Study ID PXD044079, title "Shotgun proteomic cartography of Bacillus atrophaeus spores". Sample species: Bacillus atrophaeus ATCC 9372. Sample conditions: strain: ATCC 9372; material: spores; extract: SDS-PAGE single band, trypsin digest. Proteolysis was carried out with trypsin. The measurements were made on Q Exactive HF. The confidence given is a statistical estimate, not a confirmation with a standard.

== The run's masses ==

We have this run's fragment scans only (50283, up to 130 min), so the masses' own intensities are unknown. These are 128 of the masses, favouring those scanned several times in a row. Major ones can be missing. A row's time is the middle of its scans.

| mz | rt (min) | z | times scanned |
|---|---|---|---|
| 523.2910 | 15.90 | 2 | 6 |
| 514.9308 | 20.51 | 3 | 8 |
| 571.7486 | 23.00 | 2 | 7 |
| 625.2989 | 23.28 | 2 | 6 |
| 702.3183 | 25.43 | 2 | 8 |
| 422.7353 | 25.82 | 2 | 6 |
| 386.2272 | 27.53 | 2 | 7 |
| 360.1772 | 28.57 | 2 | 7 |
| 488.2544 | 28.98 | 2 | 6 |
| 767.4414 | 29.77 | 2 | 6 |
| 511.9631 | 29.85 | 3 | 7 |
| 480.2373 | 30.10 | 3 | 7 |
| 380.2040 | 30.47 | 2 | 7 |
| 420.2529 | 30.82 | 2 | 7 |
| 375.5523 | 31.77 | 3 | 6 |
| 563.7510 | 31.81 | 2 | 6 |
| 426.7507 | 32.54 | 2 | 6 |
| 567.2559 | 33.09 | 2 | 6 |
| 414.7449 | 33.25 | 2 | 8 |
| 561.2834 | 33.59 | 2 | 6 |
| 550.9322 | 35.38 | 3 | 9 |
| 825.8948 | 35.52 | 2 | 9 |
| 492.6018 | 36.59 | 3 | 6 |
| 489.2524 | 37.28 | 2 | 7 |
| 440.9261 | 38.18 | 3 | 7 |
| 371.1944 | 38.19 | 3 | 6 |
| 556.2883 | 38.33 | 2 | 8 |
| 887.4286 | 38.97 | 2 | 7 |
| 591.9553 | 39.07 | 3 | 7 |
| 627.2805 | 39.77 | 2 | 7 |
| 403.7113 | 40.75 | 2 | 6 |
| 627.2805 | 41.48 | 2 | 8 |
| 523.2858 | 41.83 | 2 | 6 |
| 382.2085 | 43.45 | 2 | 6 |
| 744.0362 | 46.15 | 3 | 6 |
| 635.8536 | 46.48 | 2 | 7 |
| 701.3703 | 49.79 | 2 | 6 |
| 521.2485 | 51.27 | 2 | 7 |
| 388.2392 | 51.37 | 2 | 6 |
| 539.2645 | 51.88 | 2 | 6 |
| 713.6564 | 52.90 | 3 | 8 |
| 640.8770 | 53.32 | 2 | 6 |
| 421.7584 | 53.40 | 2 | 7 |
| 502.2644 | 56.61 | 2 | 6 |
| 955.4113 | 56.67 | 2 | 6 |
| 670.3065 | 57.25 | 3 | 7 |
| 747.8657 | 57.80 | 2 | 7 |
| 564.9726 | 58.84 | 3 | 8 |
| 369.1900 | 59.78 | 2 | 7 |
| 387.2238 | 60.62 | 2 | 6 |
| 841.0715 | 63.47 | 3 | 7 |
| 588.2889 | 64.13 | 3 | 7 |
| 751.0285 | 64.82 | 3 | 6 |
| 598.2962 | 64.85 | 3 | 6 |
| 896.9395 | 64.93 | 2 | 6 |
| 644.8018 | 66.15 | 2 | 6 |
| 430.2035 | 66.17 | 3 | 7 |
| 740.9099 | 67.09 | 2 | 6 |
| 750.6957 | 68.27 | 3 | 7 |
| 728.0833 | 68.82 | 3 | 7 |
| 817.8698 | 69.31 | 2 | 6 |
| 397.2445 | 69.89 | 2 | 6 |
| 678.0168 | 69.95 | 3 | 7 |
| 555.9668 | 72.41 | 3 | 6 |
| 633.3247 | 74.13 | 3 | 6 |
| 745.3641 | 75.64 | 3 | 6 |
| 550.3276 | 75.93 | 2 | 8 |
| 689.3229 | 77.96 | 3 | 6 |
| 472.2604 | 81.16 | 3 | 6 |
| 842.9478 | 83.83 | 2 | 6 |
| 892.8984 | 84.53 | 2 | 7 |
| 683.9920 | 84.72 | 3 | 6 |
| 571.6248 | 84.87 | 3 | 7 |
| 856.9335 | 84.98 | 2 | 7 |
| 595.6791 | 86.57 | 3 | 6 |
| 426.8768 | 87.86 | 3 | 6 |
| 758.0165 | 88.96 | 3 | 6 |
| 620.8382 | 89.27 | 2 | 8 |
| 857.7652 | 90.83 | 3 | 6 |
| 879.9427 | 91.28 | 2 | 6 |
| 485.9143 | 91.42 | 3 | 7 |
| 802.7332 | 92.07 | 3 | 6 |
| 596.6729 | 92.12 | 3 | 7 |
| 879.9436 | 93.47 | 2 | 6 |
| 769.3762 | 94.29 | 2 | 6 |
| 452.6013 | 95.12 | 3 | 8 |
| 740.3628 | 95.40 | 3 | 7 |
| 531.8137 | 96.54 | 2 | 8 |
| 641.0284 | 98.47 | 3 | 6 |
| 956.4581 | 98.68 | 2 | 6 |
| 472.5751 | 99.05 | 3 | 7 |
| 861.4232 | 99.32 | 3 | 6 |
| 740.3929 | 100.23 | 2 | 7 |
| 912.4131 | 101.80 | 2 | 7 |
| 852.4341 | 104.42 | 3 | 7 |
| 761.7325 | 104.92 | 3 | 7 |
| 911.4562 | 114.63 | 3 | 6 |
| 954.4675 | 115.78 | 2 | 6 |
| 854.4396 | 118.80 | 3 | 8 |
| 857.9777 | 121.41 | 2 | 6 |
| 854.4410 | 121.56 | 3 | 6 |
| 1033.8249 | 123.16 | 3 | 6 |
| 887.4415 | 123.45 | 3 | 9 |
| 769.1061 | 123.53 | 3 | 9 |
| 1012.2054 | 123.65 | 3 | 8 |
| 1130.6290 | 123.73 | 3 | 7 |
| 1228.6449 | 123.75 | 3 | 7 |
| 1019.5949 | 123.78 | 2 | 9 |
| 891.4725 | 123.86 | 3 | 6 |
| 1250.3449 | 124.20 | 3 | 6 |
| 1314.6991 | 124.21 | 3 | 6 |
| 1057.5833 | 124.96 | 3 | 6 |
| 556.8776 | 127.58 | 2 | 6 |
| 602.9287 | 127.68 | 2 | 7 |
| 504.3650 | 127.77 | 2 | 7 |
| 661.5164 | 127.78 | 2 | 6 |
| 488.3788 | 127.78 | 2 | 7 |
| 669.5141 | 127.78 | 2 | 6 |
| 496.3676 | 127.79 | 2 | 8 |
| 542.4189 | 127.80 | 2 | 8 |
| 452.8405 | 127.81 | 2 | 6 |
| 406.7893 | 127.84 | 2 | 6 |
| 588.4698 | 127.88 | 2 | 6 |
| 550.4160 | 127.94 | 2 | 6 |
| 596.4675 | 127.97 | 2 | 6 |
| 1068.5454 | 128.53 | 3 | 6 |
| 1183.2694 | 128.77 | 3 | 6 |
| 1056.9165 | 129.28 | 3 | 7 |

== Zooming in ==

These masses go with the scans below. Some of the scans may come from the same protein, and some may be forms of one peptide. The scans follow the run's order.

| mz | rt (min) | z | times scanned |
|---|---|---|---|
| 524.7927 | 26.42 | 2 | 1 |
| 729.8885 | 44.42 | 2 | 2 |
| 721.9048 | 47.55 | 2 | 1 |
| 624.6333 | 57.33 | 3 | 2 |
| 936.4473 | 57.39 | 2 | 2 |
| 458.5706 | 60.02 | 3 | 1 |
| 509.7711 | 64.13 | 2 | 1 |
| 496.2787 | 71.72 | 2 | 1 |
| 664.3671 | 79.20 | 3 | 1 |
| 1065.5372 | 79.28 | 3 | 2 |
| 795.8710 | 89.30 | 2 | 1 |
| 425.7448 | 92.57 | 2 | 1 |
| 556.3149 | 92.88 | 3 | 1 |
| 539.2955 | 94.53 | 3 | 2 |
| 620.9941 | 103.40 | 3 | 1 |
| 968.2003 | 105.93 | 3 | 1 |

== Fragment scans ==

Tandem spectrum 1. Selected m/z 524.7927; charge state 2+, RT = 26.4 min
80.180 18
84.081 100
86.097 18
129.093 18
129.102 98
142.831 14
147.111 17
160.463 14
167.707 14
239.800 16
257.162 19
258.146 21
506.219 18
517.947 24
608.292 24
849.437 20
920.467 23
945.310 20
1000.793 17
Interpreted peaks:
84.081  immonium K-NH3
86.097  immonium L/I
129.102  y1-H2O
147.111  y1
257.162  y2-H2O
258.146  y2-NH3
608.292  y5
849.437  y7
920.467  y8
Candidates, best first:
1. KALQFGEQK, 0.99
Source protein: Glyoxalase/bleomycin resistance protein/dioxygenase (BATR1942_04025, A0ABM5LV75)

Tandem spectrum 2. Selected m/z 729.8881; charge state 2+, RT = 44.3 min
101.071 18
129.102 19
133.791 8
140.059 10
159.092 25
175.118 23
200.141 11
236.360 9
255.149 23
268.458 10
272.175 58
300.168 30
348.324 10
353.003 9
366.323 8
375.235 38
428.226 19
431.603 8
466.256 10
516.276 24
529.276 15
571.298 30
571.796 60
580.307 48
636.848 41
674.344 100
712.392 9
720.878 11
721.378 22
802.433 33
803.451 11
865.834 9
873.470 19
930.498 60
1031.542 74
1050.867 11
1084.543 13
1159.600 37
Interpreted peaks:
101.071  immonium Q
159.092  immonium W
175.118  y1
272.175  a2
300.168  b2
375.235  y3
428.226  b3
516.276  y10 2+
529.276  b4
571.298  y11-H2O 2+
571.796  y11-NH3 2+
580.307  y11 2+
636.848  y12 2+
674.344  y6
720.878  precursor-H2O 2+
721.378  precursor-NH3 2+
802.433  y7
873.470  y8
930.498  y9
1031.542  y10
1084.543  b10
1159.600  y11
Candidates, best first:
1. WLQTGAKPSDTVR, 0.99
Source protein: Small ribosomal subunit protein bS16 (rpsP, A0ABM5LWE6)

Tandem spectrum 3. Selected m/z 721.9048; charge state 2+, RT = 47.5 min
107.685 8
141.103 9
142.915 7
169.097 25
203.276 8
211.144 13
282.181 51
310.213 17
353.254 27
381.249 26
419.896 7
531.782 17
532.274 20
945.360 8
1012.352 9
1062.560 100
Interpreted peaks:
141.103  a2
169.097  b2
211.144  internal-PL
282.181  b3
310.213  internal-PLV
353.254  a4
381.249  b4
531.782  y11 2+
532.274  y6
1062.560  y11
Candidates, best first:
1. APLVPAAYKGPSSGK, 0.90
Source protein: 1-acyl-sn-glycerol-3-phosphate acyltransferase (BATR1942_02390, A0ABM5LUF7)

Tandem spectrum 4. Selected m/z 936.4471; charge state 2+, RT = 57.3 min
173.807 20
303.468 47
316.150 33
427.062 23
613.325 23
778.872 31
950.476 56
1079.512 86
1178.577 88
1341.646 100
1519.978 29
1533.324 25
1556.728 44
Interpreted peaks:
316.150  b3
778.872  y13 2+
950.476  y8
1079.512  y9
1178.577  y10
1341.646  y11
1556.728  y13
Candidates, best first:
1. SDISQYVETEKEQSTK, 0.90
Source protein: GltT (BATR1942_02725, A0ABN3Z761)

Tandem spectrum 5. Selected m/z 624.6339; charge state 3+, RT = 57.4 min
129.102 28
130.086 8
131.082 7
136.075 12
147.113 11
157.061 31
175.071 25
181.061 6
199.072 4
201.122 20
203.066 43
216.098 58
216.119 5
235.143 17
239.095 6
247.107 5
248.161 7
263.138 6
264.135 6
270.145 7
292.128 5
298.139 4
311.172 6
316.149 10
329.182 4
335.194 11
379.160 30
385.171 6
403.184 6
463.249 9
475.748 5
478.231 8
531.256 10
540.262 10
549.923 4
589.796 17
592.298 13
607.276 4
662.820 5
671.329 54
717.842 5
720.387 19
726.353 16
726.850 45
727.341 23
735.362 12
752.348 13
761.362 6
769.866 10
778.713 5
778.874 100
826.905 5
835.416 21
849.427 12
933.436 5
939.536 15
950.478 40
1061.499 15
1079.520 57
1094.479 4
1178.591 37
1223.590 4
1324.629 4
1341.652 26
The same neutral mass as scan 4, at another charge and at about the same time. The peaks in common include scan 4's b3, y8, y9, y10, y11 and y13 2+.
Interpreted peaks:
129.102  y1-H2O
130.086  y1-NH3
136.075  immonium Y
147.113  y1
175.071  a2
201.122  internal-IS
203.066  b2
216.098  internal-SQ
235.143  internal-YV-CO
248.161  y2
263.138  internal-YV
264.135  internal-QY-CO
292.128  internal-QY
298.139  b3-H2O
311.172  internal-ISQ-H2O
316.149  b3
329.182  internal-ISQ
335.194  y3
379.160  internal-SQY
385.171  b4-H2O
403.184  b4
463.249  y4
475.748  y8 2+
478.231  internal-SQYV
531.256  y9-H2O 2+
540.262  y9 2+
589.796  y10 2+
592.298  y5
662.820  y11-NH3 2+
671.329  y11 2+
720.387  y6
726.353  y12-H2O 2+
726.850  y12-NH3 2+
735.362  y12 2+
769.866  y13-H2O 2+
778.874  y13 2+
826.905  y14-NH3 2+
835.416  y14 2+
849.427  y7
950.478  y8
1061.499  y9-H2O
1079.520  y9
1178.591  y10
1324.629  y11-NH3
1341.652  y11
Candidates, best first:
1. SDISQYVETEKEQSTK, 0.99
Source protein: GltT (BATR1942_02725, A0ABN3Z761)

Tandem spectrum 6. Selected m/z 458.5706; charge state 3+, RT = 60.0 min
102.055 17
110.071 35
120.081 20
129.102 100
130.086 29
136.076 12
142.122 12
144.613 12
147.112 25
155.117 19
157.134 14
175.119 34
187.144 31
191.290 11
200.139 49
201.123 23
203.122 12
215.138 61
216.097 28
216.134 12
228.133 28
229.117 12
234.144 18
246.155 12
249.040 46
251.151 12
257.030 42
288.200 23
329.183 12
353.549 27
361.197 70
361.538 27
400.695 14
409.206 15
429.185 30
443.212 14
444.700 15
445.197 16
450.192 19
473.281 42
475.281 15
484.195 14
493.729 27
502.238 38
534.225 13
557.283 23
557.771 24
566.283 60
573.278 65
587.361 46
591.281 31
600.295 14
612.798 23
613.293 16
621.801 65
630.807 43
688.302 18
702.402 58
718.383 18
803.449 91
Interpreted peaks: none
Candidates, best first: none found

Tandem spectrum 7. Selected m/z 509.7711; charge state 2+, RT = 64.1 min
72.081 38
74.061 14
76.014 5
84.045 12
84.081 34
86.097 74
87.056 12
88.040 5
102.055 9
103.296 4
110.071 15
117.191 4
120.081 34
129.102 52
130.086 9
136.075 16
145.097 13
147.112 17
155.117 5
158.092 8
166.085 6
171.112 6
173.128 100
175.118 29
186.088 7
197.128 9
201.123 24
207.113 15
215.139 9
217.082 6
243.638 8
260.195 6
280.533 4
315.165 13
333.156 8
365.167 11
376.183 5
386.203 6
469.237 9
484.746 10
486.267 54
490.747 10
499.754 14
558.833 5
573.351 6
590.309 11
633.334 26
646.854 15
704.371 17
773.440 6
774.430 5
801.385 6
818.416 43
Interpreted peaks:
72.081  immonium V
86.097  immonium L/I
87.056  immonium N
88.040  immonium D
120.081  immonium F
158.092  y1-NH3
173.128  a2
175.118  y1
186.088  internal-NA
197.128  internal-PV
201.123  b2
243.638  y4 2+
315.165  b3
333.156  internal-NAF
386.203  b4
469.237  y4-NH3
486.267  y4
633.334  y5
704.371  y6
801.385  y7-NH3
818.416  y7
Candidates, best first:
1. SINAFPVDR, 0.99
Source protein: 1-acyl-sn-glycerol-3-phosphate acyltransferase (BATR1942_02390, A0ABM5LUF7)

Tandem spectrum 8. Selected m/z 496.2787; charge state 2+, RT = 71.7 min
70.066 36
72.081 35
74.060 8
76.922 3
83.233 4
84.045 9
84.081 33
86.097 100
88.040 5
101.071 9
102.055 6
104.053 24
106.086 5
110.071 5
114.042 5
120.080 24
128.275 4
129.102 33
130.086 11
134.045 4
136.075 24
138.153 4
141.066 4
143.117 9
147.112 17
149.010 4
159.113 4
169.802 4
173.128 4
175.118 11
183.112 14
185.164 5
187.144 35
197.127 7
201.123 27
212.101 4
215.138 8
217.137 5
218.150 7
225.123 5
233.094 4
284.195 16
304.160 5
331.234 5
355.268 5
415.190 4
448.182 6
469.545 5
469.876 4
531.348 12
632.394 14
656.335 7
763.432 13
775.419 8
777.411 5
Interpreted peaks:
72.081  immonium V
74.060  immonium T
84.045  immonium E-H2O
84.081  immonium K-NH3
86.097  immonium L/I
102.055  a1
104.053  immonium M
129.102  y1-H2O
130.086  y1-NH3
147.112  y1
201.123  a2
218.150  y2
233.094  internal-MT
331.234  y3
531.348  y5
632.394  y6
763.432  y7
Candidates, best first:
1. EVMTSILAK, 0.99
Source protein: oligo-1,6-glucosidase (BATR1942_20050, A0ABM5M4A6)

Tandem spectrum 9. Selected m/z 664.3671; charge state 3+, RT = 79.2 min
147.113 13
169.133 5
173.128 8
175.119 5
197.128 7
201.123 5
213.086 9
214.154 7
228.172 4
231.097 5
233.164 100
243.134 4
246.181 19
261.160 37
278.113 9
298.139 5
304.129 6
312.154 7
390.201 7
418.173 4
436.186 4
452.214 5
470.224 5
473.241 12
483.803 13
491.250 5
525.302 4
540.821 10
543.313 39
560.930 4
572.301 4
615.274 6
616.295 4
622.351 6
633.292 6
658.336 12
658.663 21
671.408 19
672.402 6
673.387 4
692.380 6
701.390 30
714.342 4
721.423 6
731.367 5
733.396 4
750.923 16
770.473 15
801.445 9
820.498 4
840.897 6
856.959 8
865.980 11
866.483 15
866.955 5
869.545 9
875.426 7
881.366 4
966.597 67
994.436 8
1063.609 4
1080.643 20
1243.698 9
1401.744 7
Interpreted peaks:
147.113  y1
169.133  internal-PV-CO
173.128  internal-TV-CO
197.128  internal-PV
201.123  internal-TV
213.086  internal-ET-H2O
228.172  y2-H2O
231.097  internal-ET
233.164  a2
243.134  internal-IE
246.181  y2
261.160  b2
278.113  internal-YN
298.139  internal-PAE
390.201  b3
473.241  b4-H2O
483.803  y9 2+
491.250  b4
525.302  y5-H2O
540.821  y10 2+
543.313  y5
572.301  b5-H2O
622.351  y11 2+
671.408  y6
692.380  y13-H2O 2+
701.390  y13 2+
750.923  y14 2+
770.473  y7
801.445  y15 2+
856.959  y16-H2O 2+
869.545  y8
966.597  y9
1063.609  y10-NH3
1080.643  y10
1243.698  y11
Candidates, best first:
1. FIETVGTYNPVVKPAEVK, 0.99
Source protein: Small ribosomal subunit protein bS16 (rpsP, A0ABM5LWE6)

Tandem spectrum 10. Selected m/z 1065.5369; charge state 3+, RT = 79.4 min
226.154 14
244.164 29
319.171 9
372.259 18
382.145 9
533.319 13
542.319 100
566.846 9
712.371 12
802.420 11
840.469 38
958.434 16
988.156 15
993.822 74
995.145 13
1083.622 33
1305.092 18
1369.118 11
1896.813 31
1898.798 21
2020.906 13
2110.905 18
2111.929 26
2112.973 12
Interpreted peaks: none
Candidates, best first: none found

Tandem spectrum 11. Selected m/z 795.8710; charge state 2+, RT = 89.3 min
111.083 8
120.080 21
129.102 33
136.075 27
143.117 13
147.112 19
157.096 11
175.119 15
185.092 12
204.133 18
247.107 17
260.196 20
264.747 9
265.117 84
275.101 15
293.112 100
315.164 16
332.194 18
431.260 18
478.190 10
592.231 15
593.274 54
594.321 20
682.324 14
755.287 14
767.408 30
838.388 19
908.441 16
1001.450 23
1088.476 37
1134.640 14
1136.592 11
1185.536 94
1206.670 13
Interpreted peaks:
129.102  y1-H2O
136.075  immonium Y
147.112  y1
157.096  internal-PS-CO
185.092  internal-PS
204.133  y2
265.117  a2
275.101  b2-H2O
293.112  b2
315.164  y3-NH3
332.194  y3
431.260  y4
593.274  y10 2+
594.321  y5
755.287  internal-PSYEDY
838.388  y7
1001.450  y8
1088.476  y9
1185.536  y10
Candidates, best first:
1. EYLPSYEDYVQGK, 0.99
Source protein: oligo-1,6-glucosidase (BATR1942_20050, A0ABM5M4A6)

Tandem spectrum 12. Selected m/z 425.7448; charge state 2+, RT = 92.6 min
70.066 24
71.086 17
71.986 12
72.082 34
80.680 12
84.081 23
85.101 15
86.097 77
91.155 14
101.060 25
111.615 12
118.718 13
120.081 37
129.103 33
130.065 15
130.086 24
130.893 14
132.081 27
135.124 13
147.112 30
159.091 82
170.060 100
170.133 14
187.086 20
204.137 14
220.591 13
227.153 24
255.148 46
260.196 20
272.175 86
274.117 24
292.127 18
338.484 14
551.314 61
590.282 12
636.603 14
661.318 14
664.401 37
Interpreted peaks:
84.081  immonium K-NH3
86.097  immonium L/I
120.081  immonium F
129.103  y1-H2O
130.086  y1-NH3
147.112  y1
159.091  immonium W
260.196  y2
272.175  a2
274.117  internal-GSF-H2O
292.127  internal-GSF
551.314  y5
664.401  y6
Candidates, best first:
1. WIGSFLK, 0.98
Source protein: 1-acyl-sn-glycerol-3-phosphate acyltransferase (BATR1942_02390, A0ABM5LUF7)

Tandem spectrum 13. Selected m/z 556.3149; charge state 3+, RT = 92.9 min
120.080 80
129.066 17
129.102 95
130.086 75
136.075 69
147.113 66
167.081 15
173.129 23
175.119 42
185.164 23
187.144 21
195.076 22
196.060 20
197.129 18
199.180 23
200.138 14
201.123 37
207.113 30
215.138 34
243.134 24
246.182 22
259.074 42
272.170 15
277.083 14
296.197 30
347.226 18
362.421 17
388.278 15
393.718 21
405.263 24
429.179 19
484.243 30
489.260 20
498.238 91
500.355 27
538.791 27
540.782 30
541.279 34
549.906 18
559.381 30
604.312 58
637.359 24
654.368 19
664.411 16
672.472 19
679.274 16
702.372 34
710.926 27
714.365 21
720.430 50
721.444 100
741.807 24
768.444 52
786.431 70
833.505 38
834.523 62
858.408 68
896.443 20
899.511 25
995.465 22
Interpreted peaks:
129.102  y1-H2O
130.086  y1-NH3
147.113  y1
246.182  y2
347.226  y3
405.263  y7 2+
498.238  b8 2+
559.381  y5
604.312  b10 2+
672.472  y6
702.372  b12-H2O 2+
710.926  y12 2+
768.444  y13 2+
858.408  b7
995.465  b8
Candidates, best first:
1. MDINRLDHLVLTVK, 0.99
Source protein: Glyoxalase/bleomycin resistance protein/dioxygenase (BATR1942_04025, A0ABM5LV75)

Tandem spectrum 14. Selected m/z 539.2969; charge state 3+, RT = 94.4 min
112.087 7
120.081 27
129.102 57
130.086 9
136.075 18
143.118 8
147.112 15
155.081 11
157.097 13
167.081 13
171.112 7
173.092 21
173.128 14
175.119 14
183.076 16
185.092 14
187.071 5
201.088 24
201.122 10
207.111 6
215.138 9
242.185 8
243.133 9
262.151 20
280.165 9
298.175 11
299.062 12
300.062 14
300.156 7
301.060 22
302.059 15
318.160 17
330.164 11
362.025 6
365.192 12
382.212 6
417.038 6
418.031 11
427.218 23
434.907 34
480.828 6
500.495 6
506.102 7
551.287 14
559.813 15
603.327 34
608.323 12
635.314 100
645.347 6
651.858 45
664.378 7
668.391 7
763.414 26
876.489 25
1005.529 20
Interpreted peaks:
112.087  immonium R-NH3
120.081  immonium F
157.097  internal-PS-CO
167.081  internal-PS-H2O
173.092  a2
173.128  internal-SI-CO
175.119  y1
183.076  b2-H2O
185.092  internal-PS
201.088  b2
201.122  internal-SI
215.138  internal-IE-CO
242.185  internal-LK
243.133  internal-IE
262.151  y2
280.165  internal-LPS-H2O
298.175  internal-LPS
318.160  y5 2+
330.164  internal-SIE
382.212  y6 2+
427.218  internal-PSIE
434.907  y11 3+
559.813  y9 2+
603.327  y10 2+
635.314  y5
651.858  y11 2+
763.414  y6
876.489  y7
1005.529  y8
Candidates, best first:
1. EALPSIELKPFESR, 0.99
Source protein: oligo-1,6-glucosidase (BATR1942_20050, A0ABM5M4A6)

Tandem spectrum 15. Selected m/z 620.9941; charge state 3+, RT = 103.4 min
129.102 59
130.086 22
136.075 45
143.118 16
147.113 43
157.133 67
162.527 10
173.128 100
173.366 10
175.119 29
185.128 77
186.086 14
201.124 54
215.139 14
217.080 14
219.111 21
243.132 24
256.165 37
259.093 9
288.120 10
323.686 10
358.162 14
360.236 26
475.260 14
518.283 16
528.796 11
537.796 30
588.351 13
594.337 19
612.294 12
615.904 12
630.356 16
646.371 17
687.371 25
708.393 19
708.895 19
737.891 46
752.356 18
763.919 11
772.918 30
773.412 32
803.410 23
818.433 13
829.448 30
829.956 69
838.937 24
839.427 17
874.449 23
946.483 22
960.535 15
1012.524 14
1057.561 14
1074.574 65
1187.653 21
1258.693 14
Interpreted peaks:
129.102  y1-H2O
130.086  y1-NH3
147.113  y1
157.133  a2
173.128  internal-SI-CO
185.128  b2
201.124  internal-SI
215.139  internal-EL-CO
217.080  internal-TD
243.132  internal-EL
256.165  b3
288.120  internal-TDA
323.686  y5 2+
518.283  y4
528.796  y9-H2O 2+
537.796  y9 2+
594.337  y10 2+
646.371  y5
687.371  y12 2+
737.891  y13 2+
803.410  y14 2+
838.937  y15 2+
874.449  y16 2+
960.535  y8
1057.561  y9-NH3
1074.574  y9
1187.653  y10
1258.693  y11
Candidates, best first:
1. LAAMTDALNNSIKELEK, 0.99
Source protein: 1-acyl-sn-glycerol-3-phosphate acyltransferase (BATR1942_02390, A0ABM5LUF7)

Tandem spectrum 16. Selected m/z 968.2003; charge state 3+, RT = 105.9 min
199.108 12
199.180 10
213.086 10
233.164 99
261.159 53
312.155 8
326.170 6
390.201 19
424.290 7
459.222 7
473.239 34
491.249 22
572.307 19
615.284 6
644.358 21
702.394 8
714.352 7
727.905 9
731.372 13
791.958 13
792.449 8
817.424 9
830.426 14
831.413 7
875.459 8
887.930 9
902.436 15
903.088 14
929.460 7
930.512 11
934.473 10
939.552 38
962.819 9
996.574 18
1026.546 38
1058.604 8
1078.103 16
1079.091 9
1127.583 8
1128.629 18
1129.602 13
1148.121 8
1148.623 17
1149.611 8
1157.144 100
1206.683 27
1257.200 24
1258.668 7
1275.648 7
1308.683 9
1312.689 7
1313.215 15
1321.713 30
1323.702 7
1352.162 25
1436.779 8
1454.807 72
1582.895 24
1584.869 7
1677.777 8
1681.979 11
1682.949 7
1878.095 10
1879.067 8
Against scan 9, the neutral mass is about 911.50 Da heavier. Recurring here: that scan's b2, b3 and b4. Moved by the same mass: that scan's y1 to 1058.604 (y9 here), y5 to 1454.807 (y13 here), y6 to 1582.895 (y14 here), y7 to 1681.979 (y15 here), y9 to 1878.095 (y17 here).
Interpreted peaks:
233.164  a2
261.159  b2
390.201  b3
424.290  internal-PVVK
473.239  b4-H2O
491.249  b4
572.307  b5-H2O
702.394  y6
727.905  y13 2+
791.958  y14 2+
817.424  y7
930.512  y8
939.552  y17 2+
996.574  y18 2+
1058.604  y9
1078.103  y19 2+
1128.629  y20 2+
1148.121  y21-H2O 2+
1148.623  y21-NH3 2+
1157.144  y21 2+
1206.683  y22 2+
1257.200  y23 2+
1312.689  y24-H2O 2+
1313.215  b24-H2O 2+
1321.713  y24 2+
1436.779  y13-H2O
1454.807  y13
1582.895  y14
1681.979  y15
1878.095  y17
Candidates, best first:
1. FIETVGTYNPVVKPAEVKIDEELALK, 0.99
Source protein: Small ribosomal subunit protein bS16 (rpsP, A0ABM5LWE6)

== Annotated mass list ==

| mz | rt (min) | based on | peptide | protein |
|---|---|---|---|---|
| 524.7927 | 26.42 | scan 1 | KALQFGEQK | Glyoxalase/bleomycin resistance protein/dioxygenase (A0ABM5LV75) |
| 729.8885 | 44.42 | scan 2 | WLQTGAKPSDTVR | rpsP |
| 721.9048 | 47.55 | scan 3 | APLVPAAYKGPSSGK | 1-acyl-sn-glycerol-3-phosphate acyltransferase (A0ABM5LUF7) |
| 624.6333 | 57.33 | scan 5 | SDISQYVETEKEQSTK | GltT (A0ABN3Z761) |
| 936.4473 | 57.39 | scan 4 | SDISQYVETEKEQSTK | GltT (A0ABN3Z761) |
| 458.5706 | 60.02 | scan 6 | not assigned | - |
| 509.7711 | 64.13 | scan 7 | SINAFPVDR | 1-acyl-sn-glycerol-3-phosphate acyltransferase (A0ABM5LUF7) |
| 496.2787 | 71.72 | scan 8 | EVMTSILAK | oligo-1,6-glucosidase (A0ABM5M4A6) |
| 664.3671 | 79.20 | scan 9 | FIETVGTYNPVVKPAEVK | rpsP |
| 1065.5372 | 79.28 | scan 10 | not assigned | - |
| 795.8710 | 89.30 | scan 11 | EYLPSYEDYVQGK | oligo-1,6-glucosidase (A0ABM5M4A6) |
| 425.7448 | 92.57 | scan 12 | WIGSFLK | 1-acyl-sn-glycerol-3-phosphate acyltransferase (A0ABM5LUF7) |
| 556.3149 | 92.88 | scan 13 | MDINRLDHLVLTVK | Glyoxalase/bleomycin resistance protein/dioxygenase (A0ABM5LV75) |
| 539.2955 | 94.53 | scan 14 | EALPSIELKPFESR | oligo-1,6-glucosidase (A0ABM5M4A6) |
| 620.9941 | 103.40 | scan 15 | LAAMTDALNNSIKELEK | 1-acyl-sn-glycerol-3-phosphate acyltransferase (A0ABM5LUF7) |
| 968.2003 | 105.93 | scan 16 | FIETVGTYNPVVKPAEVKIDEELALK | rpsP |

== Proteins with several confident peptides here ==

- Scans 1 and 13: 2 peptides of Glyoxalase/bleomycin resistance protein/dioxygenase (BATR1942_04025, A0ABM5LV75). These scans cover residues 1-14 and 39-47 of its 125 residues.
- Scans 2, 9 and 16: 3 peptides of Small ribosomal subunit protein bS16 (rpsP, A0ABM5LWE6). These scans cover residues 33-71 of its 90 residues.
- Scans 3, 7, 12 and 15: 4 peptides of 1-acyl-sn-glycerol-3-phosphate acyltransferase (BATR1942_02390, A0ABM5LUF7). These scans cover residues 70-85, 134-148 and 178-194 of its 199 residues.
- Scans 8, 11 and 14: 3 peptides of oligo-1,6-glucosidase (BATR1942_20050, A0ABM5M4A6). These scans cover residues 208-220, 406-414 and 541-554 of its 561 residues.